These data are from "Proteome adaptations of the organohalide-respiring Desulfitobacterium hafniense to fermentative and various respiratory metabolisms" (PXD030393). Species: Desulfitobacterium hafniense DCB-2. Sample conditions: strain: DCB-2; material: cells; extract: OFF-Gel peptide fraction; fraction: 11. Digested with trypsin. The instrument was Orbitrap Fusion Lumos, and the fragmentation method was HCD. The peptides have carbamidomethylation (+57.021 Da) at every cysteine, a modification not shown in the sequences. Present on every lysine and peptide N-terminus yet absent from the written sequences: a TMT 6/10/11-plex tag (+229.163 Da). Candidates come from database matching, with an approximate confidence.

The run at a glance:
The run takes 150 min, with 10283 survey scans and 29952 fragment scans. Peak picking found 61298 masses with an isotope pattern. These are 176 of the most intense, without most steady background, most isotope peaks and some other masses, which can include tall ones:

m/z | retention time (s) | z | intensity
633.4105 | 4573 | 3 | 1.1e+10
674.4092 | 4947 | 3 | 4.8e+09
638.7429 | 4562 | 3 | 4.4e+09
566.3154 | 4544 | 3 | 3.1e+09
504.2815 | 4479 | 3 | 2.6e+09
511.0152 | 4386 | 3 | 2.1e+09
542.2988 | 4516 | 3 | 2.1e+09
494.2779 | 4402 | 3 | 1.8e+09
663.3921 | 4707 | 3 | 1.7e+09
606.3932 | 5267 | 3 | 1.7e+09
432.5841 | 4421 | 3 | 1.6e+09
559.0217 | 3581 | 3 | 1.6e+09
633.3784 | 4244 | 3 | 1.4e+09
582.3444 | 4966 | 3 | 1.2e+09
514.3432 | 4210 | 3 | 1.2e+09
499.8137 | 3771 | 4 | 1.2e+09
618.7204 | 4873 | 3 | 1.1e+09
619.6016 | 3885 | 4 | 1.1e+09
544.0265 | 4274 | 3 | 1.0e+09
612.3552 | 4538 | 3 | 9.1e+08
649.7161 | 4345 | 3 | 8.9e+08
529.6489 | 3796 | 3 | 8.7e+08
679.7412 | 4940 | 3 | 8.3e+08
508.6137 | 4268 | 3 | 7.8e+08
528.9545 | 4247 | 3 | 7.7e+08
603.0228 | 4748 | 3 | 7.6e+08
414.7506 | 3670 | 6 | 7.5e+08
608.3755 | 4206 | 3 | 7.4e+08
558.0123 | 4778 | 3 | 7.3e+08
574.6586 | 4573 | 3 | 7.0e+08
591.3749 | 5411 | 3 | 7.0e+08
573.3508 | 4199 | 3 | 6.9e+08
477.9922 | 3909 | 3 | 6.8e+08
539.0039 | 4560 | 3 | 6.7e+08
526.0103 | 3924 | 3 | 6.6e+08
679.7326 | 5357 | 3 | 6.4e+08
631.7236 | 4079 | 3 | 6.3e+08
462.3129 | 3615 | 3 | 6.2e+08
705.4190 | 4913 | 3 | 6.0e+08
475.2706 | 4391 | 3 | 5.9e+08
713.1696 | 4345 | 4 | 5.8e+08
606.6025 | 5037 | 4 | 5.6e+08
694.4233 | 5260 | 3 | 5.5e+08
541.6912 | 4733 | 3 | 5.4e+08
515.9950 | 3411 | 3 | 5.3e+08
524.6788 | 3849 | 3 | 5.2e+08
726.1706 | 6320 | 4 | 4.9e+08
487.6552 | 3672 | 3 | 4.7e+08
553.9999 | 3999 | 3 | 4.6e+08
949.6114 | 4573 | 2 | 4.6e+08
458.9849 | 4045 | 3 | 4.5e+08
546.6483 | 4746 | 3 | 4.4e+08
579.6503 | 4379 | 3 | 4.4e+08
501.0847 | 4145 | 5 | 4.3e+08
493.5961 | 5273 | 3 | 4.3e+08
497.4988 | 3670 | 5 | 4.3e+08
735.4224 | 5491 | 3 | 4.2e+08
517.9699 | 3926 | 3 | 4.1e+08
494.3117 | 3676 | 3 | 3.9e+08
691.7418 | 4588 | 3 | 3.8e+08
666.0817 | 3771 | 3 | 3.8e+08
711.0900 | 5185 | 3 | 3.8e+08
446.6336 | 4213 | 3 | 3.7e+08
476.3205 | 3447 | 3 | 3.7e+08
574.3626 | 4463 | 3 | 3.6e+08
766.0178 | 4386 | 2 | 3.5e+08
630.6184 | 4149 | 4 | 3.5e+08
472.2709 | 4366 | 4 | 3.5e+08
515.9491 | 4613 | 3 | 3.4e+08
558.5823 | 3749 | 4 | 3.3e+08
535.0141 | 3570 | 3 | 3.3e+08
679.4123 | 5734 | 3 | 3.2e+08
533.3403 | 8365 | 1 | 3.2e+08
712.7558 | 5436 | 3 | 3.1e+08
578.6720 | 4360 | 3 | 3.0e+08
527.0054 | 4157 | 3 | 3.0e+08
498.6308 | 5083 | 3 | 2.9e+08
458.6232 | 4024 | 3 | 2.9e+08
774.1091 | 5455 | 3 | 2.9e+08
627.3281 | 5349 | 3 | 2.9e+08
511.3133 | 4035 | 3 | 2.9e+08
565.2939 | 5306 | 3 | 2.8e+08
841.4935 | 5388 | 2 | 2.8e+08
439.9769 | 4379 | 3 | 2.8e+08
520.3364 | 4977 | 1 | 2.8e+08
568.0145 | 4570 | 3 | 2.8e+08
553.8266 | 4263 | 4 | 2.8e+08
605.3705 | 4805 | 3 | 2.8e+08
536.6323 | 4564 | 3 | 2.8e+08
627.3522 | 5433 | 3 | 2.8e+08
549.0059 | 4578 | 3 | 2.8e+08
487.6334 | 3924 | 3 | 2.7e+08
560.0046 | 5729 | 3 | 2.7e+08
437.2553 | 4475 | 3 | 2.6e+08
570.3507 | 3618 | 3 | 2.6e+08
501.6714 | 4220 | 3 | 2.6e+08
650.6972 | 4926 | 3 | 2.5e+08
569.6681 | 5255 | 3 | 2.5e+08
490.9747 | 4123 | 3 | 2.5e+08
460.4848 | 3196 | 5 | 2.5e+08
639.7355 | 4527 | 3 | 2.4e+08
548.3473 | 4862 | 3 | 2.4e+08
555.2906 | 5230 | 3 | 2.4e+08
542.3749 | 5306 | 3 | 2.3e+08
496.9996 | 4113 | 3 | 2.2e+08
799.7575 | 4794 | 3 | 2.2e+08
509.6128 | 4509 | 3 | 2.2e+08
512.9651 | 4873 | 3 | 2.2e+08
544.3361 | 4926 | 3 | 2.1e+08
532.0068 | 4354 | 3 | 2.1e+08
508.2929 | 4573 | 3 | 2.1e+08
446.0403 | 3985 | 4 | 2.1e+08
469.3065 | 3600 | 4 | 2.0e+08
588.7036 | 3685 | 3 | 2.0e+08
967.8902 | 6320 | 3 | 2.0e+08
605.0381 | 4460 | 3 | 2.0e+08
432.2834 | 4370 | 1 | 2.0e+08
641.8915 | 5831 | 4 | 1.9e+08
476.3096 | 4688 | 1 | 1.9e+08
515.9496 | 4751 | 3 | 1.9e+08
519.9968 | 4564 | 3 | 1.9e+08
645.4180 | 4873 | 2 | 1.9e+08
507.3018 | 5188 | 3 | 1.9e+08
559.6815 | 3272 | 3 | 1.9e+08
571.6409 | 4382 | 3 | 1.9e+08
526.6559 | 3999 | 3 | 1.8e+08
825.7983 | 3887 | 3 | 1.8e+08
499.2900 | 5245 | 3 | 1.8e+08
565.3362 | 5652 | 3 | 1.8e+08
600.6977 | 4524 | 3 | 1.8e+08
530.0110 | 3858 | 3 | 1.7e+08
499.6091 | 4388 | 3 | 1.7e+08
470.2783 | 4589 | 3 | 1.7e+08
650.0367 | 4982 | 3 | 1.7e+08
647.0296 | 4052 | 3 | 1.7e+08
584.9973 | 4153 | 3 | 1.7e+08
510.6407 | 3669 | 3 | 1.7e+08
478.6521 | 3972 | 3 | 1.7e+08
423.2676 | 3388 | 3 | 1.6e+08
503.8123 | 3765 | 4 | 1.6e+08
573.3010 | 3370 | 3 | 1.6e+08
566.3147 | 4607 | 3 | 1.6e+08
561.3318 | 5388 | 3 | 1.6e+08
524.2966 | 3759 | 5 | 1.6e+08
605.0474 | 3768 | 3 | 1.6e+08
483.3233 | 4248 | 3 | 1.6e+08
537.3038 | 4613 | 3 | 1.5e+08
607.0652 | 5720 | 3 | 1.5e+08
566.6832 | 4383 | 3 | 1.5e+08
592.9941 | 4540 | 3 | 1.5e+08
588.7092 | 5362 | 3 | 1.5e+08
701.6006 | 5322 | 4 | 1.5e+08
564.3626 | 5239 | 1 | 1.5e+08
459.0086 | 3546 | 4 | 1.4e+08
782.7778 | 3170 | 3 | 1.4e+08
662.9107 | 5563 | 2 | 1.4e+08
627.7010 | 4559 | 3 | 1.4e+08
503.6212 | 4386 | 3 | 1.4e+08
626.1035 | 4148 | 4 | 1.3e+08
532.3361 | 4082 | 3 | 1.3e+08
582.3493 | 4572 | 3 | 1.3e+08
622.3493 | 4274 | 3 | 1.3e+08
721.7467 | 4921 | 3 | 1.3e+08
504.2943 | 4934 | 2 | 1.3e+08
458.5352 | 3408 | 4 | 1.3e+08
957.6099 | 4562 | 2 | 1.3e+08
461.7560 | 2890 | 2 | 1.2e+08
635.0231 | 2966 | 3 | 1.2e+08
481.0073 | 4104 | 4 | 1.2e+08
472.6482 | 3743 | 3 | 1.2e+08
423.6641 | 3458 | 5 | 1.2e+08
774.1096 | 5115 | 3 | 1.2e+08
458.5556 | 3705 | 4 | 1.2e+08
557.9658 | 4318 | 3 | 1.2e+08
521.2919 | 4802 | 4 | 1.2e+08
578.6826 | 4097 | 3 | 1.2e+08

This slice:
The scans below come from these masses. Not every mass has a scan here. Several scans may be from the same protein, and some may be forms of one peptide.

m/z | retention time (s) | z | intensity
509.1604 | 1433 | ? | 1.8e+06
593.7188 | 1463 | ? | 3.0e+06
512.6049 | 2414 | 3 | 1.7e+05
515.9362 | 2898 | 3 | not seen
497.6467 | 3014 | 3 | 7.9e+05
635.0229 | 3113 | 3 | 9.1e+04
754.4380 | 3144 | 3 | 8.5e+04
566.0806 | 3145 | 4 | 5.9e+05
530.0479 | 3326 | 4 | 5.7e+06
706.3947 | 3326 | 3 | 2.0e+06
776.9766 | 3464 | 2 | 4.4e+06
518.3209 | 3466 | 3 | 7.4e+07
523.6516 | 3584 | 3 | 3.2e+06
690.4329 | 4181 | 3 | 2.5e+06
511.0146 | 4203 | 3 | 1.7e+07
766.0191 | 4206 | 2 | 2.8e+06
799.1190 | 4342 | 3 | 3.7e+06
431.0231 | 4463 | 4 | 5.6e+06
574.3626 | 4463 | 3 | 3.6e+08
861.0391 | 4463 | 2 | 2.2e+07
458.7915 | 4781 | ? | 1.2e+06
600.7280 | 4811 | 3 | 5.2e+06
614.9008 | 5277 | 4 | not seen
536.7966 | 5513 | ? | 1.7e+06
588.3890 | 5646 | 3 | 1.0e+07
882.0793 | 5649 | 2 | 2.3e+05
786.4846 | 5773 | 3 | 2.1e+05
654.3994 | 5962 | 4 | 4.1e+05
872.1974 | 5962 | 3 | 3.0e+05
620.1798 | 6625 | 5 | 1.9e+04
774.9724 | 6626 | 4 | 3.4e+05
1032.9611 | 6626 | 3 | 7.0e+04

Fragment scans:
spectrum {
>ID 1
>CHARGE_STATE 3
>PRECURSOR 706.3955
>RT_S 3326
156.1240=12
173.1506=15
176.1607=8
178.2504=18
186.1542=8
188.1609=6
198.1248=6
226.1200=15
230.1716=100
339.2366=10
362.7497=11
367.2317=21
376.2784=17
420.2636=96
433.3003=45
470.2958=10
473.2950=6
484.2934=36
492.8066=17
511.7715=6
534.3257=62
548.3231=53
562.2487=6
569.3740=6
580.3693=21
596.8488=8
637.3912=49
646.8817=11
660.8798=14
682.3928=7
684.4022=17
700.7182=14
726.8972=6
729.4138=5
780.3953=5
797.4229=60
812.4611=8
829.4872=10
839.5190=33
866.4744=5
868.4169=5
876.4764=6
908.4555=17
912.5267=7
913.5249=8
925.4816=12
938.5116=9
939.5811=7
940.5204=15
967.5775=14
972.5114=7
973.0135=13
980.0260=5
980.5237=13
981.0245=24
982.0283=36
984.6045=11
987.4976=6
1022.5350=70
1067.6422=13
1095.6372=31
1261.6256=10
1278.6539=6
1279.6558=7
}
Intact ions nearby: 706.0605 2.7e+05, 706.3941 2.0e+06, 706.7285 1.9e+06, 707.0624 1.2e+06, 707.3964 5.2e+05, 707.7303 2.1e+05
Annotation: {"376.2784": "y1 +K", "433.3003": "y2 +G", "580.3693": "y3 +F", "637.3912": "y4 +G", "797.4229": "y5 +C", "925.4816": "y6 +Q", "1022.5350": "y7 +P", "511.7715": "y7^2+", "1278.6539": "y9 +QQ", "367.2317": "b1 +H", "362.7497": "b2^2+ +K", "839.5190": "b3 +D", "420.2636": "b3^2+", "967.5775": "b4 +Q", "484.2934": "b4^2+", "1095.6372": "b5 +Q", "548.3231": "b5^2+", "596.8488": "b6^2+ +P", "660.8798": "b7^2+ +Q", "780.3953": "y5-NH3", "908.4555": "y6-NH3", "1261.6256": "y9-NH3", "339.2366": "a1", "939.5811": "a4", "1067.6422": "a5", "700.7182": "precursor-NH3^3+", "198.1248": "internal QP-CO", "226.1200": "internal QP", "473.2950": "internal KD", "729.4138": "internal KDQQ", "230.1716": "tag ion", "1279.6558": "y9 isotope"}
ID: HKDQQPQCGFGK
Confidence: 0.99
Source protein: Carbon monoxide dehydrogenase (Dhaf_3792, B8FRP8)

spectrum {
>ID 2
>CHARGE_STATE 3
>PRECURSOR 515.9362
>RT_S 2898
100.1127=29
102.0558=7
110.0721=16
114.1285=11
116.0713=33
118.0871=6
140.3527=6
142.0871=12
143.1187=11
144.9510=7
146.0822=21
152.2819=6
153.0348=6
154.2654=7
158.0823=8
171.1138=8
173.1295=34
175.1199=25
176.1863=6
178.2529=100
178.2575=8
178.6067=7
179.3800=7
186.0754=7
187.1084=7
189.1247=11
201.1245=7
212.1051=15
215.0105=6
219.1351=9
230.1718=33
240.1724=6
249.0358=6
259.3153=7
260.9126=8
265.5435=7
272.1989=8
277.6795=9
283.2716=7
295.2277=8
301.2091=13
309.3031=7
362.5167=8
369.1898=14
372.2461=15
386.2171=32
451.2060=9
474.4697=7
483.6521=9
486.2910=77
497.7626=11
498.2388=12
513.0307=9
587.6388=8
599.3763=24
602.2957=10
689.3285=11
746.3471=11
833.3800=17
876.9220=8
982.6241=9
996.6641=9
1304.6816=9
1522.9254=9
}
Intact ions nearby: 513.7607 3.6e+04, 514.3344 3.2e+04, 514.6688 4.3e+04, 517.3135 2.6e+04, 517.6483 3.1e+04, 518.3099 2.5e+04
Annotation: {"175.1199": "y1 +R", "386.2171": "y3 +PN", "602.2957": "y5 +SE", "689.3285": "y6 +S", "746.3471": "y7 +G", "833.3800": "y8 +S", "301.2091": "b1 +A", "372.2461": "b2 +A", "486.2910": "b3 +N", "599.3763": "b4 +I", "369.1898": "y3-NH3", "498.2388": "y4-NH3", "102.0558": "Imm-E", "230.1718": "tag ion"}
ID: AANINSGSSEPNR
Confidence: 0.99
Source protein: Large ribosomal subunit protein uL11 (rplK, B8G1V0)

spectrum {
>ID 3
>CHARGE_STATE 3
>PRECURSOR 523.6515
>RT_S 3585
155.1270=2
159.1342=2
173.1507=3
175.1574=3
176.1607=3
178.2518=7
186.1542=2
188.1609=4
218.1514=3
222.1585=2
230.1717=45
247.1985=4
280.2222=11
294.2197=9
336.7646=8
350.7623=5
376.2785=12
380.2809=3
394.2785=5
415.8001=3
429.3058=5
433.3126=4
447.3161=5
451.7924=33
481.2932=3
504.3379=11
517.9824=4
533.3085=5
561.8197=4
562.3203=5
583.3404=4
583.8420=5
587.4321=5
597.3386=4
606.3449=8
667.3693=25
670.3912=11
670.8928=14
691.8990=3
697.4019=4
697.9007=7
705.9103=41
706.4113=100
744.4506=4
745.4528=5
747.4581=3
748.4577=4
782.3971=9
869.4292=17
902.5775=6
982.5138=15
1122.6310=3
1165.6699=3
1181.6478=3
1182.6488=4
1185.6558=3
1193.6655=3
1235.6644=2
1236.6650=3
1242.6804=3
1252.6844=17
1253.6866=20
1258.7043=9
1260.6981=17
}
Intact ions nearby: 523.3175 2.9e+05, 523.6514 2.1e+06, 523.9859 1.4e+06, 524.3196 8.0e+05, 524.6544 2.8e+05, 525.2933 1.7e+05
Annotation: {"376.2785": "y1 +K", "447.3161": "y2 +A", "504.3379": "y3 +G", "667.3693": "y4 +M(+31.99)", "782.3971": "y5 +D", "869.4292": "y6 +S", "982.5138": "y7 +L", "587.4321": "b1 +K", "294.2197": "b1^2+", "350.7623": "b2^2+ +L", "394.2785": "b3^2+ +S", "902.5775": "b4 +D", "451.7924": "b4^2+", "533.3085": "b5^2+ +M(+31.99)", "1122.6310": "b6 +G", "561.8197": "b6^2+", "1193.6655": "b7 +A", "597.3386": "b7^2+", "429.3058": "y2-H2O", "1165.6699": "a7", "230.1717": "tag ion", "562.3203": "b6^2+ isotope"}
ID: KLSDM(+31.99)GAK
Confidence: 0.90
Source protein: pyridoxal kinase (Dhaf_2653, B8FW67)

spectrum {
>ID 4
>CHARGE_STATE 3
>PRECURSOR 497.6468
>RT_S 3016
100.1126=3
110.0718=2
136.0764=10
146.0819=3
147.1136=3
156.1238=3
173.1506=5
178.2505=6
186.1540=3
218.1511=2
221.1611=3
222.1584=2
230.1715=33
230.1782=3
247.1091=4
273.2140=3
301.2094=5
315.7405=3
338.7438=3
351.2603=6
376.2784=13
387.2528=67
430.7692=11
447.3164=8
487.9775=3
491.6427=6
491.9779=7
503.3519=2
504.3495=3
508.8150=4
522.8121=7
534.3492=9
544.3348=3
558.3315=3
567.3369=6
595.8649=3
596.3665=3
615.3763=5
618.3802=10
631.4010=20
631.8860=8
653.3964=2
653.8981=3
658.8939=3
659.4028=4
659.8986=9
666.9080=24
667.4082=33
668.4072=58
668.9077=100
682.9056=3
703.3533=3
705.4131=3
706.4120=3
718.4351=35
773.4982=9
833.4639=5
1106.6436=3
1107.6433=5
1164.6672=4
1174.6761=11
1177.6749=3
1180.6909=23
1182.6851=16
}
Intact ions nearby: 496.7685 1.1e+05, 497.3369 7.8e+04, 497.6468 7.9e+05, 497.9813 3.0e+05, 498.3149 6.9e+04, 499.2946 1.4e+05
Annotation: {"376.2784": "y1 +K", "447.3164": "y2 +A", "534.3492": "y3 +S", "631.4010": "y4 +P", "718.4351": "y5 +S", "833.4639": "y6 +D", "595.8649": "y7^2+ +K", "301.2094": "b1 +A", "773.4982": "b3 +KD", "387.2528": "b3^2+", "430.7692": "b4^2+ +S", "522.8121": "b6^2+ +PS", "558.3315": "b7^2+ +A", "273.2140": "a1", "491.6427": "precursor-H2O^3+", "230.1715": "tag ion", "491.9779": "precursor-H2O^3+ isotope", "596.3665": "y7^2+ isotope"}
ID: AKDSPSAK
Confidence: 0.99
Source protein: CO-methylating acetyl-CoA synthase (Dhaf_2797, B8FXA2)

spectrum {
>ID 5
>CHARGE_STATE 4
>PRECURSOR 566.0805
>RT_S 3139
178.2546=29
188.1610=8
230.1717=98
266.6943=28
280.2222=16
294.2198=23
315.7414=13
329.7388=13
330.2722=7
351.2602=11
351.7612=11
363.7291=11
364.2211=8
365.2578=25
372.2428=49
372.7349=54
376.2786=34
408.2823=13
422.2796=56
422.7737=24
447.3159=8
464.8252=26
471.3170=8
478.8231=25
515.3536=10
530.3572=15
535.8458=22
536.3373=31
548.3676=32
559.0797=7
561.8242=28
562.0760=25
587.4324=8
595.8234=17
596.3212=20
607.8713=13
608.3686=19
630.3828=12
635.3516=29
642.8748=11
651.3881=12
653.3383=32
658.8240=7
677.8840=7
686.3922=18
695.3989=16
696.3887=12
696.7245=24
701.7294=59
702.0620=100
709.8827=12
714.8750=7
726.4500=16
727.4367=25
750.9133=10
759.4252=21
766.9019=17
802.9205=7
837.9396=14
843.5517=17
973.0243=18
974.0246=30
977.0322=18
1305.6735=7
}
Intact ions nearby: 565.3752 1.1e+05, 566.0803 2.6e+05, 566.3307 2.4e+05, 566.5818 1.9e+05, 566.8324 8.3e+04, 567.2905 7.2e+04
Annotation: {"376.2786": "y1 +K", "266.6943": "y2^2+ +R", "372.7349": "y4^2+ +PN(+0.98)", "596.3212": "y9^2+", "1305.6735": "y10 +N", "653.3383": "y10^2+", "709.8827": "y11^2+ +I", "766.9019": "y12^2+ +N", "837.9396": "y14^2+ +AA", "587.4324": "b1 +K", "294.2198": "b1^2+", "329.7388": "b2^2+ +A", "365.2578": "b3^2+ +A", "843.5517": "b4 +N", "422.2796": "b4^2+", "478.8231": "b5^2+ +I", "535.8458": "b6^2+ +N", "607.8713": "b8^2+ +SG", "651.3881": "b9^2+ +S", "759.4252": "b11^2+ +SE", "515.3536": "y2-NH3", "630.3828": "y3-NH3", "726.4500": "y4-H2O", "727.4367": "y4-NH3", "364.2211": "y4-NH3^2+", "642.8748": "b9-NH3^2+", "686.3922": "b10-NH3^2+", "750.9133": "b11-NH3^2+", "561.8242": "precursor-NH3^4+", "230.1717": "tag ion", "562.0760": "precursor-NH3^4+ isotope", "608.3686": "b8^2+ isotope"}
ID: KAANINSGSSEPN(+0.98)RK
Confidence: 0.95
Source protein: Large ribosomal subunit protein uL11 (rplK, B8G1V0)

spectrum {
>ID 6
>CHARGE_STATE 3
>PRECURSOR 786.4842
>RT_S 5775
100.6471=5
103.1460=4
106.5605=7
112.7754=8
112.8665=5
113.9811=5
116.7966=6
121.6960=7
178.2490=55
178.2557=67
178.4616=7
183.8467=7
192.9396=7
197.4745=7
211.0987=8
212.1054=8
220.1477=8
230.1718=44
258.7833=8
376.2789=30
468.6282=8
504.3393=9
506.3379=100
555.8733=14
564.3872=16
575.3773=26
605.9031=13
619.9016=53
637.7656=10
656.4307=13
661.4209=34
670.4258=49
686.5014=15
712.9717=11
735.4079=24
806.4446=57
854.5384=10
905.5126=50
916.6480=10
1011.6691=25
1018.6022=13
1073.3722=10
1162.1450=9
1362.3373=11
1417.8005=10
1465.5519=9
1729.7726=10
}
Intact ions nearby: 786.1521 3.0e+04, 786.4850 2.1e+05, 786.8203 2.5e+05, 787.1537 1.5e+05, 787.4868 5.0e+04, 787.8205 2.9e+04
Annotation: {"376.2789": "y1 +K", "504.3393": "y2 +Q", "575.3773": "y3 +A", "735.4079": "y4 +C", "806.4446": "y5 +A", "905.5126": "y6 +V", "1018.6022": "y7 +I", "686.5014": "b2 +VK", "1011.6691": "b5 +PLD", "506.3379": "b5^2+", "555.8733": "b6^2+ +V", "619.9016": "b7^2+ +Q", "670.4258": "b8^2+ +T", "661.4209": "b8-H2O^2+", "230.1718": "tag ion"}
ID: VKPLDVQTIVACAQK
Confidence: 0.99
Source protein: Transketolase central region (Dhaf_4744, B8FYY7)

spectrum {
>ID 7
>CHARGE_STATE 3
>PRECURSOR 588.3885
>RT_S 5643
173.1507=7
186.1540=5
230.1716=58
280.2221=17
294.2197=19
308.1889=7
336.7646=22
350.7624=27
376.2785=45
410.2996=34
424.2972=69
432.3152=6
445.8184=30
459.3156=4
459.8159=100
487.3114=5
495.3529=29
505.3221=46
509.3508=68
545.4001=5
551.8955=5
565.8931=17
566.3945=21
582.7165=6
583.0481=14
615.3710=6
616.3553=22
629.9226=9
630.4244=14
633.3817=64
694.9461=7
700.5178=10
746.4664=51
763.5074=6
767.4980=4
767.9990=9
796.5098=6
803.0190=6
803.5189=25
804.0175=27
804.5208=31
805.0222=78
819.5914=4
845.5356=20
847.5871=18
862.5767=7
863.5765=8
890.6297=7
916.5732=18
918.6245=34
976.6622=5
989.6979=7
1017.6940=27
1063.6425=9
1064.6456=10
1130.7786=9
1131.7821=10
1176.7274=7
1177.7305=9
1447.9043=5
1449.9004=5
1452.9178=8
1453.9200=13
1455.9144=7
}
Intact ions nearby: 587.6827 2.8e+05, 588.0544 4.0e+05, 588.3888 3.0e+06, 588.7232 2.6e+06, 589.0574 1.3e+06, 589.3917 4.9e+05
Annotation: {"376.2785": "y1 +K", "505.3221": "y2 +E", "633.3817": "y3 +Q", "746.4664": "y4 +I", "845.5356": "y5 +V", "916.5732": "y6 +A", "1063.6425": "y7 +F", "1176.7274": "y8 +L", "294.2197": "b1^2+ +K", "700.5178": "b2 +L", "350.7624": "b2^2+", "847.5871": "b3 +F", "424.2972": "b3^2+", "918.6245": "b4 +A", "459.8159": "b4^2+", "1017.6940": "b5 +V", "509.3508": "b5^2+", "1130.7786": "b6 +I", "565.8931": "b6^2+", "629.9226": "b7^2+ +Q", "487.3114": "y2-H2O", "615.3710": "y3-H2O", "616.3553": "y3-NH3", "308.1889": "y3-H2O^2+", "819.5914": "a3", "890.6297": "a4", "989.6979": "a5", "582.7165": "precursor-NH3^3+", "230.1716": "tag ion", "566.3945": "b6^2+ isotope", "630.4244": "b7^2+ isotope", "1064.6456": "y7 isotope", "1131.7821": "b6 isotope", "1177.7305": "y8 isotope"}
ID: KLFAVIQEK
Confidence: 0.99
Source protein: Carbon monoxide dehydrogenase (Dhaf_3792, B8FRP8)

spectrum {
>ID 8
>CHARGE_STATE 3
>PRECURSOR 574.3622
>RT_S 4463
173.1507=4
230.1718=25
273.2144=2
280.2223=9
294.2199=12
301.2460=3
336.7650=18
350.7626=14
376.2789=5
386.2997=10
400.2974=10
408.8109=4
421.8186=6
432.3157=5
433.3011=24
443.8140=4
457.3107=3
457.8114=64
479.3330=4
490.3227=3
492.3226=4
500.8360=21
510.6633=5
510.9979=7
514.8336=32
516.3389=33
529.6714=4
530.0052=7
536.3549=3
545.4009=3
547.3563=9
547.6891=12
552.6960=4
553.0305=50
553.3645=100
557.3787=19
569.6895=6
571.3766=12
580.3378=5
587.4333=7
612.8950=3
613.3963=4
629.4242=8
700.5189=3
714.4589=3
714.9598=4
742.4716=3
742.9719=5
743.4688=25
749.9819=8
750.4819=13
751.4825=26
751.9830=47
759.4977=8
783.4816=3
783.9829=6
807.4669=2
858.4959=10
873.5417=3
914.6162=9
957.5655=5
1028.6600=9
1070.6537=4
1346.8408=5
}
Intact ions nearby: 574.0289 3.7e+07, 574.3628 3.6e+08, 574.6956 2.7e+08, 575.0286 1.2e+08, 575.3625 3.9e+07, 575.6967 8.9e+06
Annotation: {"376.2789": "y1 +K", "433.3011": "y2 +G", "580.3378": "y3 +M(+15.99)", "807.4669": "y5 +NL", "587.4333": "b1 +K", "294.2199": "b1^2+", "700.5189": "b2 +I", "350.7626": "b2^2+", "400.2974": "b3^2+ +V", "914.6162": "b4 +D", "457.8114": "b4^2+", "1028.6600": "b5 +N", "514.8336": "b5^2+", "571.3766": "b6^2+ +L", "516.3389": "y3-CH4SO", "629.4242": "y4-CH4SO", "743.4688": "y5-CH4SO", "858.4959": "y6-CH4SO", "957.5655": "y7-CH4SO", "1070.6537": "y8-CH4SO", "553.0305": "precursor-CH4SO^3+", "230.1718": "tag ion"}
ID: KIVDNLM(+15.99)GK
Confidence: 0.99
Source protein: CO-methylating acetyl-CoA synthase (Dhaf_2797, B8FXA2)

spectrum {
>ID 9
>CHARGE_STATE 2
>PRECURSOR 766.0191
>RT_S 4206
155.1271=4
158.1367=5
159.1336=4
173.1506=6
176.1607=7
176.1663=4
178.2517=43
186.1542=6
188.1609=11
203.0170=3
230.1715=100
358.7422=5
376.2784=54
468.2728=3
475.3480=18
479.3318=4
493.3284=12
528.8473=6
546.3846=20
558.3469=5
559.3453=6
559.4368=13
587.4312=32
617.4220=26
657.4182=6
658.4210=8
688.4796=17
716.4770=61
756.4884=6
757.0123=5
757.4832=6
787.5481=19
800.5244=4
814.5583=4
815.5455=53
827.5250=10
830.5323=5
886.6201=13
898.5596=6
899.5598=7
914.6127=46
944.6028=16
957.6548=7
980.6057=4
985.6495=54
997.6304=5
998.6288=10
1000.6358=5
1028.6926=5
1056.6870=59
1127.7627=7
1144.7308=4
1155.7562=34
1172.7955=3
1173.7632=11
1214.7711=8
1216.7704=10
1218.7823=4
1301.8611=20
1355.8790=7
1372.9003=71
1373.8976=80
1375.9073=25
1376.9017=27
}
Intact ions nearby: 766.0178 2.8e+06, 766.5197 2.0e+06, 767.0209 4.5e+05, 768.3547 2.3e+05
Annotation: {"376.2784": "y1 +K", "475.3480": "y2 +V", "546.3846": "y3 +A", "617.4220": "y4 +A", "944.6028": "y7 +EVV", "587.4312": "b1 +K", "716.4770": "b2 +E", "815.5455": "b3 +V", "914.6127": "b4 +V", "985.6495": "b5 +A", "493.3284": "b5^2+", "1056.6870": "b6 +A", "528.8473": "b6^2+", "1155.7562": "b7 +V", "559.4368": "a1", "688.4796": "a2", "787.5481": "a3", "886.6201": "a4", "957.6548": "a5", "1028.6926": "a6", "1127.7627": "a7", "757.0123": "precursor-H2O^2+", "230.1715": "tag ion"}
ID: KEVVAAVK
Confidence: 0.99
Source protein: Transketolase central region (Dhaf_4744, B8FYY7)

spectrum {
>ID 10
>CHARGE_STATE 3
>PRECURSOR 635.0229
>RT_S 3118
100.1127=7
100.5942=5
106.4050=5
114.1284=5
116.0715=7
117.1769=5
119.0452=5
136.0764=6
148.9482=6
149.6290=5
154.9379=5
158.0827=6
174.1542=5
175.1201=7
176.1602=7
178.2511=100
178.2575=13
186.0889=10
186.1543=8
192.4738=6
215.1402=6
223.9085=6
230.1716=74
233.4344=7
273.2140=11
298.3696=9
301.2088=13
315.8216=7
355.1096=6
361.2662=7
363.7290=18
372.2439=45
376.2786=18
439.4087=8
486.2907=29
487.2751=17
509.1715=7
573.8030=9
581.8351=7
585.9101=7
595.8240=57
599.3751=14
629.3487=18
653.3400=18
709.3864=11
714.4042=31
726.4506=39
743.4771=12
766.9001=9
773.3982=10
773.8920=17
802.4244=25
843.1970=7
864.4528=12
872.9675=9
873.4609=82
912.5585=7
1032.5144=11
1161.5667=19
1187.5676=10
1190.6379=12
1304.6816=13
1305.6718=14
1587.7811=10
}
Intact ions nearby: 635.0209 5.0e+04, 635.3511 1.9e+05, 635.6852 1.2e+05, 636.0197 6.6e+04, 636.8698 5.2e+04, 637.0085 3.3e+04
Against scan 2, the neutral mass is about 357.26 Da heavier. Recurring here: that scan's b1, b2, b3 and b4. Moved by the same mass: scan 2's y3 to 743.4771 (y4 here), y8 to 1190.6379 (y9 here).
Annotation: {"376.2786": "y1 +K", "743.4771": "y4 +PNR", "1190.6379": "y9", "595.8240": "y9^2+", "1304.6816": "y10 +N", "709.3864": "y11^2+ +I", "301.2088": "b1 +A", "372.2439": "b2 +A", "486.2907": "b3 +N", "599.3751": "b4 +I", "726.4506": "y4-NH3", "363.7290": "y4-NH3^2+", "273.2140": "a1", "629.3487": "precursor-NH3^3+", "230.1716": "tag ion"}
ID: AANINSGSSEPNRK
Confidence: 0.99
Source protein: Large ribosomal subunit protein uL11 (rplK, B8G1V0)

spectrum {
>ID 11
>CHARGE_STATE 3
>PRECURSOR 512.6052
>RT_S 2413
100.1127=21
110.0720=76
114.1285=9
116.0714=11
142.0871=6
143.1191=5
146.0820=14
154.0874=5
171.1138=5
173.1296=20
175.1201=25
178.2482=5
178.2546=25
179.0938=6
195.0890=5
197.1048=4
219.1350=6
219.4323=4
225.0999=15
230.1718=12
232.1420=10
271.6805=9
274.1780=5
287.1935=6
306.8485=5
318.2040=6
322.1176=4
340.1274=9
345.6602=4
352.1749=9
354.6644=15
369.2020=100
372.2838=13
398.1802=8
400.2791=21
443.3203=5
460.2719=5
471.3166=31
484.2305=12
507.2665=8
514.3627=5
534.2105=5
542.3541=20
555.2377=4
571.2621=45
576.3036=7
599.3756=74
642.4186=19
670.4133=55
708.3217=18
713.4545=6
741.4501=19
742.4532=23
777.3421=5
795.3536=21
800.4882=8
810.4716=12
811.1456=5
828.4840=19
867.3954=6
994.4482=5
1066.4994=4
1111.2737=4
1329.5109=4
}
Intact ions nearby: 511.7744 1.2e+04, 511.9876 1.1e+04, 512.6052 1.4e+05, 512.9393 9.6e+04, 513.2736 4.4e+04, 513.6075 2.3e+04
Annotation: {"175.1201": "y1 +R", "232.1420": "y2 +G", "369.2020": "y3 +H", "484.2305": "y4 +D", "571.2621": "y5 +S", "708.3217": "y6 +H", "354.6644": "y6^2+", "795.3536": "y7 +S", "398.1802": "y7^2+", "994.4482": "y10 +GAA", "287.1935": "b1 +G", "400.2791": "b2 +I", "471.3166": "b3 +A", "542.3541": "b4 +A", "599.3756": "b5 +G", "670.4133": "b6 +A", "741.4501": "b7 +A", "828.4840": "b8 +S", "352.1749": "y3-NH3", "345.6602": "y6-H2O^2+", "777.3421": "y7-H2O", "810.4716": "b8-H2O", "372.2838": "a2", "443.3203": "a3", "642.4186": "a6", "713.4545": "a7", "800.4882": "a8", "195.0890": "internal HG", "197.1048": "internal SH-CO", "225.0999": "internal SH", "322.1176": "internal HSD-H2O", "340.1274": "internal HSD", "110.0720": "Imm-H", "230.1718": "tag ion"}
ID: GIAAGAASHSDHGR
Confidence: 0.99
Source protein: Carbon monoxide dehydrogenase (Dhaf_3792, B8FRP8)

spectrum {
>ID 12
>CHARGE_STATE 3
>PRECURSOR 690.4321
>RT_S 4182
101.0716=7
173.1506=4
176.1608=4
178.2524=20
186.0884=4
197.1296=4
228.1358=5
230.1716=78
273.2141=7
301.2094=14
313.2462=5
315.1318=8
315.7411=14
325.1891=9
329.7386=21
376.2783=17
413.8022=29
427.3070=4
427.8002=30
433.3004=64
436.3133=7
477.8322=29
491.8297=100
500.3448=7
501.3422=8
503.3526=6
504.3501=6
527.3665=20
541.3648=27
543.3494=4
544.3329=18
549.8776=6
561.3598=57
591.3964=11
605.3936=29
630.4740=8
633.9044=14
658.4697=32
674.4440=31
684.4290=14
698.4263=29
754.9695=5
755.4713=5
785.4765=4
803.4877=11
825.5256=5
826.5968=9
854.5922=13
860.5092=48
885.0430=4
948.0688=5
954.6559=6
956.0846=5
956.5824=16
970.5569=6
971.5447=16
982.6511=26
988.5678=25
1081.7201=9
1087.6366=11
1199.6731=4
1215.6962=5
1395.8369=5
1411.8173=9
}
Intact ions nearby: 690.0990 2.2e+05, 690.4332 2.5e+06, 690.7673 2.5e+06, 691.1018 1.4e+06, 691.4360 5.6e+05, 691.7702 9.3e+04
Annotation: {"376.2783": "y1 +K", "433.3004": "y2 +G", "561.3598": "y3 +Q", "674.4440": "y4 +I", "803.4877": "y5 +E", "860.5092": "y6 +G", "988.5678": "y7 +Q", "1087.6366": "y8 +V", "1215.6962": "y9 +Q", "1411.8173": "y11 +PV", "885.0430": "y12^2+ +K", "301.2094": "b1 +A", "658.4697": "b2 +K", "329.7386": "b2^2+", "854.5922": "b4 +PV", "427.8002": "b4^2+", "982.6511": "b5 +Q", "491.8297": "b5^2+", "1081.7201": "b6 +V", "541.3648": "b6^2+", "605.3936": "b7^2+ +Q", "633.9044": "b8^2+ +G", "1395.8369": "b9 +E", "698.4263": "b9^2+", "754.9695": "b10^2+ +I", "543.3494": "y3-H2O", "544.3329": "y3-NH3", "785.4765": "y5-H2O", "970.5569": "y7-H2O", "971.5447": "y7-NH3", "273.2141": "a1", "630.4740": "a2", "826.5968": "a4", "954.6559": "a5", "684.4290": "precursor-H2O^3+", "186.0884": "internal QG", "197.1296": "internal PV", "228.1358": "internal VQ", "315.1318": "internal QGE", "325.1891": "internal PVQ", "101.0716": "Imm-Q", "230.1716": "tag ion", "755.4713": "b10^2+ isotope"}
ID: AKPVQVQGEIQGK
Confidence: 0.99
Source protein: Uncharacterized protein (Dhaf_4104, B8FTM1)

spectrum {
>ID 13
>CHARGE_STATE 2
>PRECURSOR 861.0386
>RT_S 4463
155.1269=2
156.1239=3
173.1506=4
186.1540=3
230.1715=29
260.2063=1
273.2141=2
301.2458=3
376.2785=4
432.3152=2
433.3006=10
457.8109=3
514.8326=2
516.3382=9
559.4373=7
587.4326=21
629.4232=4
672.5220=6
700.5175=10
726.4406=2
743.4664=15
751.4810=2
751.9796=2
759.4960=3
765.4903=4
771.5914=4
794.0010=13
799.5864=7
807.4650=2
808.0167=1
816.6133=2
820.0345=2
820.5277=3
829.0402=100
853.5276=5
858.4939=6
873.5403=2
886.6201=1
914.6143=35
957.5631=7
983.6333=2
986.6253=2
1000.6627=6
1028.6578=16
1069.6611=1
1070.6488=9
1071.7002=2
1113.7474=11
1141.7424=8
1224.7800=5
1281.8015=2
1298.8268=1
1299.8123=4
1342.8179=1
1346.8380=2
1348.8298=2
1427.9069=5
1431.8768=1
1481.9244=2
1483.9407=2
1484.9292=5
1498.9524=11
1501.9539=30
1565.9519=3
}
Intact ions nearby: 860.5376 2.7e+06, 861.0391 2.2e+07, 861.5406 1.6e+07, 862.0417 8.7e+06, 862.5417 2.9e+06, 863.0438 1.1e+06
Same neutral mass as scan 8, in a different charge state and at about the same time. Recurring here: scan 8's b2, b4, b4^2+, b5, b5^2+, y1, y2 and y5.
Annotation: {"376.2785": "y1 +K", "433.3006": "y2 +G", "807.4650": "y5 +NLM(+15.99)", "587.4326": "b1 +K", "700.5175": "b2 +I", "799.5864": "b3 +V", "914.6143": "b4 +D", "457.8109": "b4^2+", "1028.6578": "b5 +N", "514.8326": "b5^2+", "1141.7424": "b6 +L", "516.3382": "y3-CH4SO", "629.4232": "y4-CH4SO", "743.4664": "y5-CH4SO", "858.4939": "y6-CH4SO", "957.5631": "y7-CH4SO", "1070.6488": "y8-CH4SO", "1224.7800": "b7-CH4SO", "1281.8015": "b8-CH4SO", "559.4373": "a1", "672.5220": "a2", "771.5914": "a3", "886.6201": "a4", "1000.6627": "a5", "1113.7474": "a6", "829.0402": "precursor-CH4SO^2+", "230.1715": "tag ion"}
ID: KIVDNLM(+15.99)GK
Confidence: 0.99
Source protein: CO-methylating acetyl-CoA synthase (Dhaf_2797, B8FXA2)

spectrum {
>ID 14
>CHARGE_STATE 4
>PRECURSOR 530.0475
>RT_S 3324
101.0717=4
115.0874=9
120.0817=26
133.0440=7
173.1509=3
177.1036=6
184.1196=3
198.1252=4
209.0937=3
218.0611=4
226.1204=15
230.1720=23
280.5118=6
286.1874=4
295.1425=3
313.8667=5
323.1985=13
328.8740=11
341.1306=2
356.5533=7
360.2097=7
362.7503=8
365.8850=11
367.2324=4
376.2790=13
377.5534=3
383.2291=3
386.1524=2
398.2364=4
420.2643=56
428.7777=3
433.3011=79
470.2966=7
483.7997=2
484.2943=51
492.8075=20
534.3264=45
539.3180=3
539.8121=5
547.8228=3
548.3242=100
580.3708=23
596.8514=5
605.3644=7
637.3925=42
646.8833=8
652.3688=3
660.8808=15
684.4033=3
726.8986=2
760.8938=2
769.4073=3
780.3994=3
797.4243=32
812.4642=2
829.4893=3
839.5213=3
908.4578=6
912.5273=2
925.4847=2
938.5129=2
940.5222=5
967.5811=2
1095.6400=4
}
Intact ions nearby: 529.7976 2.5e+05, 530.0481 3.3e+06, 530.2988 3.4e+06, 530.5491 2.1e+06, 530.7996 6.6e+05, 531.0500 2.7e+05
The same neutral mass as scan 1, at another charge and at about the same time. Recurring here: scan 1's b6^2+, b7^2+, y1, y2, y3, y4, y5 and y6.
Annotation: {"376.2790": "y1 +K", "433.3011": "y2 +G", "580.3708": "y3 +F", "637.3925": "y4 +G", "797.4243": "y5 +C", "925.4847": "y6 +Q", "367.2324": "b1 +H", "184.1196": "b1^2+", "362.7503": "b2^2+ +K", "839.5213": "b3 +D", "420.2643": "b3^2+", "280.5118": "b3^3+", "967.5811": "b4 +Q", "484.2943": "b4^2+", "323.1985": "b4^3+", "1095.6400": "b5 +Q", "548.3242": "b5^2+", "365.8850": "b5^3+", "596.8514": "b6^2+ +P", "398.2364": "b6^3+", "660.8808": "b7^2+ +Q", "769.4073": "b9^2+ +CG", "780.3994": "y5-NH3", "908.4578": "y6-NH3", "539.3180": "b5-H2O^2+", "539.8121": "b5-NH3^2+", "652.3688": "b7-NH3^2+", "760.8938": "b9-NH3^2+", "198.1252": "internal QP-CO", "218.0611": "internal CG", "226.1204": "internal QP", "386.1524": "internal PQC", "101.0717": "Imm-Q", "120.0817": "Imm-F", "133.0440": "Imm-C(cam)", "230.1720": "tag ion"}
ID: HKDQQPQCGFGK
Confidence: 0.99
Source protein: Carbon monoxide dehydrogenase (Dhaf_3792, B8FRP8)

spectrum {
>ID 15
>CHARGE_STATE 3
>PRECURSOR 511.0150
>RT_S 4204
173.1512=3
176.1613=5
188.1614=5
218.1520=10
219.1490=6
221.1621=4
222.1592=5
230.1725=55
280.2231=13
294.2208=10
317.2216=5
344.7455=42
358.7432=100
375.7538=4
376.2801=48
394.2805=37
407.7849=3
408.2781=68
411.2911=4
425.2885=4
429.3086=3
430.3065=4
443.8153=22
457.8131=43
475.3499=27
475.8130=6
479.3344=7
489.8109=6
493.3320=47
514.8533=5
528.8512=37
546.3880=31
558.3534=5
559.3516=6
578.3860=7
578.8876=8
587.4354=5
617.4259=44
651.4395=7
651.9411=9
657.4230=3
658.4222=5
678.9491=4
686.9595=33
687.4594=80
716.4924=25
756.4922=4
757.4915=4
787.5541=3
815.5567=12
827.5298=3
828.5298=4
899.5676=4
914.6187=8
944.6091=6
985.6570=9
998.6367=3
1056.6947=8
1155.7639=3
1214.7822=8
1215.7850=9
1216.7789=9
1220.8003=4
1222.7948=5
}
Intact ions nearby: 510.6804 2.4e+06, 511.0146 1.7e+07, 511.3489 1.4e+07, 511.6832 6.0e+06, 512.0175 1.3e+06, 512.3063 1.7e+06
The same neutral mass as scan 9, in a different charge state and at about the same time. The peaks in common include scan 9's b6, b6^2+, b7, y1, y2, y3, y4 and y7.
Annotation: {"376.2801": "y1 +K", "475.3499": "y2 +V", "546.3880": "y3 +A", "617.4259": "y4 +A", "716.4924": "y5 +V", "944.6091": "y7 +EV", "587.4354": "b1 +K", "294.2208": "b1^2+", "358.7432": "b2^2+ +E", "815.5567": "b3 +V", "408.2781": "b3^2+", "914.6187": "b4 +V", "457.8131": "b4^2+", "985.6570": "b5 +A", "493.3320": "b5^2+", "1056.6947": "b6 +A", "528.8512": "b6^2+", "1155.7639": "b7 +V", "578.3860": "b7^2+", "787.5541": "a3", "230.1725": "tag ion", "578.8876": "b7^2+ isotope"}
ID: KEVVAAVK
Confidence: 0.99
Source protein: Transketolase central region (Dhaf_4744, B8FYY7)

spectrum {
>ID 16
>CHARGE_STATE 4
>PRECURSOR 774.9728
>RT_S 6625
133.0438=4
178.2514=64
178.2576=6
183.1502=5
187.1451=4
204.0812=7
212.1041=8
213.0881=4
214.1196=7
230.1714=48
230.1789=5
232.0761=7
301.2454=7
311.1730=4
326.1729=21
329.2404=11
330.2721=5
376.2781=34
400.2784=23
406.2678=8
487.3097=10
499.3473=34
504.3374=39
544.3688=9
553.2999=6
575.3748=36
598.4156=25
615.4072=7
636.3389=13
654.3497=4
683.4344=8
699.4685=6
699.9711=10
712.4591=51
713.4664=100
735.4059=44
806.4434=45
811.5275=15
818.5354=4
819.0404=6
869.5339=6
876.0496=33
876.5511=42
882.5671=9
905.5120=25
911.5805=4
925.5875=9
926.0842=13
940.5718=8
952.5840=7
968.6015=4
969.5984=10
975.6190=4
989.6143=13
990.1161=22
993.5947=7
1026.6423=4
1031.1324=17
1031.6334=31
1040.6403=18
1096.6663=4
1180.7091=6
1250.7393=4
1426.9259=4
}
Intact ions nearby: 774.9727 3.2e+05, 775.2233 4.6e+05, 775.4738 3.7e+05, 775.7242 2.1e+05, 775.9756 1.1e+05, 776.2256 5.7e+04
Compared with scan 6, the neutral mass is about 739.43 Da heavier. Shared peaks include that scan's y1, y2, y3, y4, y5 and y6. Moved by the same mass, divided by the ion's charge: that scan's b5^2+ to 876.0496 (b13^2+ here), b6^2+ to 925.5875 (b14^2+ here), b7^2+ to 989.6143 (b15^2+ here).
Annotation: {"376.2781": "y1 +K", "504.3374": "y2 +Q", "575.3748": "y3 +A", "735.4059": "y4 +C", "806.4434": "y5 +A", "905.5120": "y6 +V", "329.2404": "b1 +V", "400.2784": "b2 +A", "499.3473": "b3 +V", "598.4156": "b4 +V", "712.4591": "b5 +N", "811.5275": "b6 +V", "882.5671": "b7 +A", "969.5984": "b8 +S", "713.4664": "b10^2+ +VK", "818.5354": "b12^2+ +PL", "876.0496": "b13^2+ +D", "925.5875": "b14^2+ +V", "989.6143": "b15^2+ +Q", "487.3097": "y2-NH3", "1031.1324": "b16-H2O^2+", "1031.6334": "b16-NH3^2+", "301.2454": "a1", "204.0812": "internal AC-CO", "214.1196": "internal VN", "232.0761": "internal AC", "326.1729": "internal PLD", "544.3688": "internal SVK", "553.2999": "internal PLDVQ", "615.4072": "internal ASVK", "654.3497": "internal PLDVQT", "683.4344": "internal KPLD", "133.0438": "Imm-C(cam)", "230.1714": "tag ion", "819.0404": "b12^2+ isotope", "876.5511": "b13^2+ isotope", "926.0842": "b14^2+ isotope", "990.1161": "b15^2+ isotope"}
ID: VAVVNVASVKPLDVQTIVACAQK
Confidence: 0.99
Source protein: Transketolase central region (Dhaf_4744, B8FYY7)

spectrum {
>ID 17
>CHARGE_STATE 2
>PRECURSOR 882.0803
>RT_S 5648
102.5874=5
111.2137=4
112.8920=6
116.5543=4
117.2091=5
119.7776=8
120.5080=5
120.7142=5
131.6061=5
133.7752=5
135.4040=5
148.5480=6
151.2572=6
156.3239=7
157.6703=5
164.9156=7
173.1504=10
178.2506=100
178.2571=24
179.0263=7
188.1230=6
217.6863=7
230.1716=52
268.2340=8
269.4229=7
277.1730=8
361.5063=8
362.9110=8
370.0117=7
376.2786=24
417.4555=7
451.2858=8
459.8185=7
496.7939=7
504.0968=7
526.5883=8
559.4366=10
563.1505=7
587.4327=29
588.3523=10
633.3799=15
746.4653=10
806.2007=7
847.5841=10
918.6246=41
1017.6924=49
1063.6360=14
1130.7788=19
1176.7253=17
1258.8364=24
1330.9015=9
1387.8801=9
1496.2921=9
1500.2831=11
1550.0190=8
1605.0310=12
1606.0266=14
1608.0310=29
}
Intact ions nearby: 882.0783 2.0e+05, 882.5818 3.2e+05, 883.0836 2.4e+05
Same neutral mass as scan 7, in a different charge state and at about the same time. Recurring here: that scan's b4^2+, b5, b6, y1, y3, y4, y7 and y8.
Annotation: {"376.2786": "y1 +K", "633.3799": "y3 +QE", "746.4653": "y4 +I", "1063.6360": "y7 +FAV", "1176.7253": "y8 +L", "587.4327": "b1 +K", "847.5841": "b3 +LF", "918.6246": "b4 +A", "459.8185": "b4^2+", "1017.6924": "b5 +V", "1130.7788": "b6 +I", "1258.8364": "b7 +Q", "1387.8801": "b8 +E", "559.4366": "a1", "230.1716": "tag ion"}
ID: KLFAVIQEK
Confidence: 0.99
Source protein: Carbon monoxide dehydrogenase (Dhaf_3792, B8FRP8)

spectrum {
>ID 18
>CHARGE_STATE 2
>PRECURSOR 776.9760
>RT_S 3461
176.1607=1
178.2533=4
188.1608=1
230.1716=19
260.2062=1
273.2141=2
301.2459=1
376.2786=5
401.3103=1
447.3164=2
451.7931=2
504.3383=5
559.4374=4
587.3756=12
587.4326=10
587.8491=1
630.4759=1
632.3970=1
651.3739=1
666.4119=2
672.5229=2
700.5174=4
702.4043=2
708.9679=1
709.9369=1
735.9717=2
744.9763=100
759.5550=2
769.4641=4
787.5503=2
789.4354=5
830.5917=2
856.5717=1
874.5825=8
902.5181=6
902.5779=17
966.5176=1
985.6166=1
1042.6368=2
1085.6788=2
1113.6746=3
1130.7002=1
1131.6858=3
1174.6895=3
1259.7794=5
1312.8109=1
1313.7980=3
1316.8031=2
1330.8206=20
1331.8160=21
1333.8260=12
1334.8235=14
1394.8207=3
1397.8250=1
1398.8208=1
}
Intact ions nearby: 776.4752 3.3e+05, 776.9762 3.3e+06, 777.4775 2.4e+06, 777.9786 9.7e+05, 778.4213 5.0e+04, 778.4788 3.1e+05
Against scan 3, the neutral mass is about 16.00 Da lighter. Shared peaks include scan 3's b1, b4, b4^2+, y1, y2 and y3. Shifted by that mass: scan 3's y4 to 651.3739, y7 to 966.5176.
Annotation: {"376.2786": "y1 +K", "447.3164": "y2 +A", "504.3383": "y3 +G", "651.3739": "y4 +M(+15.99)", "966.5176": "y7 +LSD", "587.4326": "b1 +K", "700.5174": "b2 +L", "787.5503": "b3 +S", "902.5779": "b4 +D", "451.7931": "b4^2+", "587.3756": "y4-CH4SO", "702.4043": "y5-CH4SO", "789.4354": "y6-CH4SO", "902.5181": "y7-CH4SO", "985.6166": "b5-CH4SO", "1042.6368": "b6-CH4SO", "1113.6746": "b7-CH4SO", "559.4374": "a1", "672.5229": "a2", "759.5550": "a3", "874.5825": "a4", "744.9763": "precursor-CH4SO^2+", "230.1716": "tag ion"}
ID: KLSDM(+15.99)GAK
Confidence: 0.99
Source protein: pyridoxal kinase (Dhaf_2653, B8FW67)

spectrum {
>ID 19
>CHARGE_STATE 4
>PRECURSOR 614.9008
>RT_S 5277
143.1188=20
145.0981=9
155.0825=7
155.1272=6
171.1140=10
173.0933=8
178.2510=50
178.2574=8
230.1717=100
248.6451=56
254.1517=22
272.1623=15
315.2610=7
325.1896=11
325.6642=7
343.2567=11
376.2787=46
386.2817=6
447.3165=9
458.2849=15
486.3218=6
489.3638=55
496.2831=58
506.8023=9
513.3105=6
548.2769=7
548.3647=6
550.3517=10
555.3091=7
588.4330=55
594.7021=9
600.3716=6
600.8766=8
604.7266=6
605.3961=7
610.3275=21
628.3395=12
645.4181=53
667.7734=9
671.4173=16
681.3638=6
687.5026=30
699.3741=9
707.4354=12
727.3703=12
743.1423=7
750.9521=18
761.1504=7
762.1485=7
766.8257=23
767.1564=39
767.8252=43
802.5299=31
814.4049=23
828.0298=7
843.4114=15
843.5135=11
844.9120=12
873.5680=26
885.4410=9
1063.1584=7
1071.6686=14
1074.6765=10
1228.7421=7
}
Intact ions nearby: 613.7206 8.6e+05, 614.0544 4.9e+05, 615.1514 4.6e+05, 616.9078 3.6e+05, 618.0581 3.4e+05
Annotation: {"447.3165": "y2 +KA", "548.3647": "y3 +T", "645.4181": "y4 +P", "343.2567": "b1 +I", "458.2849": "b2 +D", "486.3218": "b5^2+ +KGV", "550.3517": "b6^2+ +Q", "1228.7421": "b7 +E", "671.4173": "b8^2+ +I", "604.7266": "b10^3+ +LK", "315.2610": "a1", "230.1717": "tag ion"}
ID: IDKGVQEILKPTKA
Confidence: 0.90
Source protein: ABC transporter related (Dhaf_4558, B8FWR1)

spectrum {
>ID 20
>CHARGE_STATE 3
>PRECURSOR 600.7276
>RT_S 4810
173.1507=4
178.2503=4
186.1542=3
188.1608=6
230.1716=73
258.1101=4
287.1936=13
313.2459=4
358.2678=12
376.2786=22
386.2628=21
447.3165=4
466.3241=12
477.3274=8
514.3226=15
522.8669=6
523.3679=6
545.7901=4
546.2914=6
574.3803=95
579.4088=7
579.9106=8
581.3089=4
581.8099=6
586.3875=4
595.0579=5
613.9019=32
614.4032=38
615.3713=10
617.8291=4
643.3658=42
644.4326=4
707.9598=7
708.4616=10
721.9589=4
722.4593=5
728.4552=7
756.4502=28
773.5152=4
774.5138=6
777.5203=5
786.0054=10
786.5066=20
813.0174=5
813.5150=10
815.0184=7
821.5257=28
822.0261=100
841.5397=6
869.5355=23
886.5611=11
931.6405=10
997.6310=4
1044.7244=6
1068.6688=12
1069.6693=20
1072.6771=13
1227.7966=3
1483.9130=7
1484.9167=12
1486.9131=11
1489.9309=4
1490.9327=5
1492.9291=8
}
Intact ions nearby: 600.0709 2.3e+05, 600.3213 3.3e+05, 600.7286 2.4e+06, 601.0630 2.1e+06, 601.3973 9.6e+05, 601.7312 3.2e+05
Annotation: {"376.2786": "y1 +K", "477.3274": "y2 +T", "574.3803": "y3 +P", "931.6405": "y4 +K", "466.3241": "y4^2+", "1044.7244": "y5 +L", "522.8669": "y5^2+", "579.4088": "y6^2+ +I", "707.9598": "y8^2+ +QE", "287.1936": "b1 +G", "386.2628": "b2 +V", "514.3226": "b3 +Q", "643.3658": "b4 +E", "756.4502": "b5 +I", "869.5355": "b6 +L", "613.9019": "b7^2+ +K", "358.2678": "a2", "615.3713": "a4", "728.4552": "a5", "841.5397": "a6", "595.0579": "precursor-NH3^3+", "258.1101": "internal QE", "230.1716": "tag ion", "523.3679": "y5^2+ isotope", "579.9106": "y6^2+ isotope", "614.4032": "b7^2+ isotope", "708.4616": "y8^2+ isotope"}
ID: GVQEILKPTK
Confidence: 0.99
Source protein: ABC transporter related (Dhaf_4558, B8FWR1)

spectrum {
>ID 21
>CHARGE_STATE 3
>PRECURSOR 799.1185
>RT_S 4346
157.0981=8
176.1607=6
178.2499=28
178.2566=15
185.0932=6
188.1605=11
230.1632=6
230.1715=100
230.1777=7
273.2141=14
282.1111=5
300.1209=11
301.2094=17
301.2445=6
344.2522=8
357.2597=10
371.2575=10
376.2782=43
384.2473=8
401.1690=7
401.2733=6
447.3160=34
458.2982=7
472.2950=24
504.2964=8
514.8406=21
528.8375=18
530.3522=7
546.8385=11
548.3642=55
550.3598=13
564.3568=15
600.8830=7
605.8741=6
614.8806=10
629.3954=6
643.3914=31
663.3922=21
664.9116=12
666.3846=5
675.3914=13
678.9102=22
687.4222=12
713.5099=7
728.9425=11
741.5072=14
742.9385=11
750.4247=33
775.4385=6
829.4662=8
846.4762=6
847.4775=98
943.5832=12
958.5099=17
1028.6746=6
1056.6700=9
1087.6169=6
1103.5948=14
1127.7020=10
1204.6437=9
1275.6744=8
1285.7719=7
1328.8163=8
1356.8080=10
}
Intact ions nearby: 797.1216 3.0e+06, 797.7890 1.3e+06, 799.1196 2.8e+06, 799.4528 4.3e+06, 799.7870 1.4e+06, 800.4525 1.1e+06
Annotation: {"376.2782": "y1 +K", "447.3160": "y2 +A", "548.3642": "y3 +T", "663.3922": "y4 +D", "750.4247": "y5 +S", "847.4775": "y6 +P", "1103.5948": "y9 +GAQ", "1204.6437": "y10 +T", "1275.6744": "y11 +A", "301.2094": "b1 +A", "504.2964": "b4^2+ +M(+15.99)KW(+15.99)", "675.3914": "b8^2+", "530.3522": "y3-H2O", "829.4662": "y6-H2O", "958.5099": "y7-NH3", "384.2473": "b2-CH4SO", "741.5072": "b3-CH4SO", "943.5832": "b4-CH4SO", "1056.6700": "b5-CH4SO", "1127.7020": "b6-CH4SO", "1285.7719": "b8-CH4SO", "666.3846": "b8-H2O^2+", "1356.8080": "b9-CH4SO", "273.2141": "a1", "157.0981": "internal PS-CO", "185.0932": "internal PS", "282.1111": "internal PSD-H2O", "300.1209": "internal PSD", "401.1690": "internal PSDT", "230.1715": "tag ion"}
ID: AM(+15.99)KW(+15.99)LATGAQPSDTAK
Confidence: 0.90
Source protein: Small ribosomal subunit protein bS16 (rpsP, B8FRL6)

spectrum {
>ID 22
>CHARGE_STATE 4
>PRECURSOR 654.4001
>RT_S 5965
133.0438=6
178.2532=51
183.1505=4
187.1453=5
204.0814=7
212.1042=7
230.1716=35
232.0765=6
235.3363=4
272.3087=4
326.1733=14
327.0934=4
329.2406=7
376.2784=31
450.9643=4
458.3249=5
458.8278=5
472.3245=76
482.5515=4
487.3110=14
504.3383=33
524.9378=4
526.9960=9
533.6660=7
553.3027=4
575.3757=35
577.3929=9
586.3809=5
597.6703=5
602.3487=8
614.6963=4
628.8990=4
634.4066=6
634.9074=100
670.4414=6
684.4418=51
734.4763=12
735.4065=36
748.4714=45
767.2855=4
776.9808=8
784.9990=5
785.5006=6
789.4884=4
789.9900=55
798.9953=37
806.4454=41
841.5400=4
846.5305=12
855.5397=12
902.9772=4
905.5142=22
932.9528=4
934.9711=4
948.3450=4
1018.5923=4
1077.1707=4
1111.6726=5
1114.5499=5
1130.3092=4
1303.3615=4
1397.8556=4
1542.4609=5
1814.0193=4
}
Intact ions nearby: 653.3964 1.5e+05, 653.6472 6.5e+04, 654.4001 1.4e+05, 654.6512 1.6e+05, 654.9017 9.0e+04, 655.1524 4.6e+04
Relative to scan 6, this peptide measures about 257.14 Da heavier. The peaks in common include that scan's y1, y2, y3, y4, y5, y6 and y7. Moved by the same mass, divided by the ion's charge: scan 6's b5^2+ to 634.9074 (b8^2+ here), b6^2+ to 684.4418 (b9^2+ here), b7^2+ to 748.4714 (b10^2+ here), b8^2+ to 798.9953 (b11^2+ here).
Annotation: {"376.2784": "y1 +K", "504.3383": "y2 +Q", "575.3757": "y3 +A", "735.4065": "y4 +C", "806.4454": "y5 +A", "905.5142": "y6 +V", "1018.5923": "y7 +I", "329.2406": "b1 +V", "487.3110": "b3 +AS", "586.3809": "b4 +V", "472.3245": "b5^2+ +K", "577.3929": "b7^2+ +PL", "634.9074": "b8^2+ +D", "684.4418": "b9^2+ +V", "748.4714": "b10^2+ +Q", "798.9953": "b11^2+ +T", "855.5397": "b12^2+ +I", "789.9900": "b11-H2O^2+", "846.5305": "b12-H2O^2+", "204.0814": "internal AC-CO", "232.0765": "internal AC", "326.1733": "internal PLD", "553.3027": "internal PLDVQ", "133.0438": "Imm-C(cam)", "230.1716": "tag ion"}
ID: VASVKPLDVQTIVACAQK
Confidence: 0.99
Source protein: Transketolase central region (Dhaf_4744, B8FYY7)

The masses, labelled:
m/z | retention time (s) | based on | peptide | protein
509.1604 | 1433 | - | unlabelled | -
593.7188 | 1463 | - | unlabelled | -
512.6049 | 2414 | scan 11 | GIAAGAASHSDHGR | Carbon monoxide dehydrogenase (B8FRP8)
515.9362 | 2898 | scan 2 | AANINSGSSEPNR | rplK
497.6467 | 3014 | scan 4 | AKDSPSAK | CO-methylating acetyl-CoA synthase (B8FXA2)
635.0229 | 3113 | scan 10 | AANINSGSSEPNRK | rplK
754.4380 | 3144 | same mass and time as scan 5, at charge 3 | KAANINSGSSEPN(+0.98)RK | rplK
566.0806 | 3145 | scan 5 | KAANINSGSSEPN(+0.98)RK | rplK
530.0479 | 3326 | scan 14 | HKDQQPQCGFGK | Carbon monoxide dehydrogenase (B8FRP8)
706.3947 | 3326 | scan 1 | HKDQQPQCGFGK | Carbon monoxide dehydrogenase (B8FRP8)
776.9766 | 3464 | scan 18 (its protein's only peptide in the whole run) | KLSDM(+15.99)GAK | pyridoxal kinase (B8FW67) (rests on one peptide)
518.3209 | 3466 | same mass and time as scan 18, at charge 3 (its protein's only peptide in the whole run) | KLSDM(+15.99)GAK | pyridoxal kinase (B8FW67) (rests on one peptide)
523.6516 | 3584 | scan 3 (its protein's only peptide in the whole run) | KLSDM(+31.99)GAK | pyridoxal kinase (B8FW67) (rests on one peptide)
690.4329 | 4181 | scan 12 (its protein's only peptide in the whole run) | AKPVQVQGEIQGK | Uncharacterized protein (B8FTM1) (rests on one peptide)
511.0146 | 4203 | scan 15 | KEVVAAVK | Transketolase central region (B8FYY7)
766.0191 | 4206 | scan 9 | KEVVAAVK | Transketolase central region (B8FYY7)
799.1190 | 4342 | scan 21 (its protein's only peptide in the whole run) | AM(+15.99)KW(+15.99)LATGAQPSDTAK | rpsP (rests on one peptide)
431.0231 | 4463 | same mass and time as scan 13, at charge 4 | KIVDNLM(+15.99)GK | CO-methylating acetyl-CoA synthase (B8FXA2)
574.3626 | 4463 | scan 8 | KIVDNLM(+15.99)GK | CO-methylating acetyl-CoA synthase (B8FXA2)
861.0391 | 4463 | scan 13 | KIVDNLM(+15.99)GK | CO-methylating acetyl-CoA synthase (B8FXA2)
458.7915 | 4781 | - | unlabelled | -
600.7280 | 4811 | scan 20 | GVQEILKPTK | ABC transporter related (B8FWR1)
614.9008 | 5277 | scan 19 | IDKGVQEILKPTKA | ABC transporter related (B8FWR1)
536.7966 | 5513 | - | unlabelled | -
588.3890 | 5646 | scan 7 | KLFAVIQEK | Carbon monoxide dehydrogenase (B8FRP8)
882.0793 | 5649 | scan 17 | KLFAVIQEK | Carbon monoxide dehydrogenase (B8FRP8)
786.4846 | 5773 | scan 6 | VKPLDVQTIVACAQK | Transketolase central region (B8FYY7)
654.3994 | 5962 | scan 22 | VASVKPLDVQTIVACAQK | Transketolase central region (B8FYY7)
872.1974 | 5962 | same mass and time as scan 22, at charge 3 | VASVKPLDVQTIVACAQK | Transketolase central region (B8FYY7)
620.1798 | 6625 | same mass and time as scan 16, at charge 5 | VAVVNVASVKPLDVQTIVACAQK | Transketolase central region (B8FYY7)
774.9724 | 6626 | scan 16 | VAVVNVASVKPLDVQTIVACAQK | Transketolase central region (B8FYY7)
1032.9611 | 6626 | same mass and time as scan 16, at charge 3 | VAVVNVASVKPLDVQTIVACAQK | Transketolase central region (B8FYY7)

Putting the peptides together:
- Scans 1, 7, 11, 14 and 17: 3 peptides of Carbon monoxide dehydrogenase (Dhaf_3792, B8FRP8). These scans cover residues 30-41, 83-96 and 621-629 of its 635 residues.
- Scans 2, 5 and 10: 3 peptides of Large ribosomal subunit protein uL11 (rplK, B8G1V0). These scans cover residues 81-95 of its 142 residues.
- Scans 4, 8 and 13: 2 peptides of CO-methylating acetyl-CoA synthase (Dhaf_2797, B8FXA2). These scans cover residues 160-176 of its 726 residues.
- Scans 6, 9, 15, 16 and 22: 4 peptides of Transketolase central region (Dhaf_4744, B8FYY7). These scans cover residues 217-239 and 298-305 of its 311 residues.
- Scans 19 and 20: 2 peptides of ABC transporter related (Dhaf_4558, B8FWR1). These scans cover residues 209-222 of its 222 residues.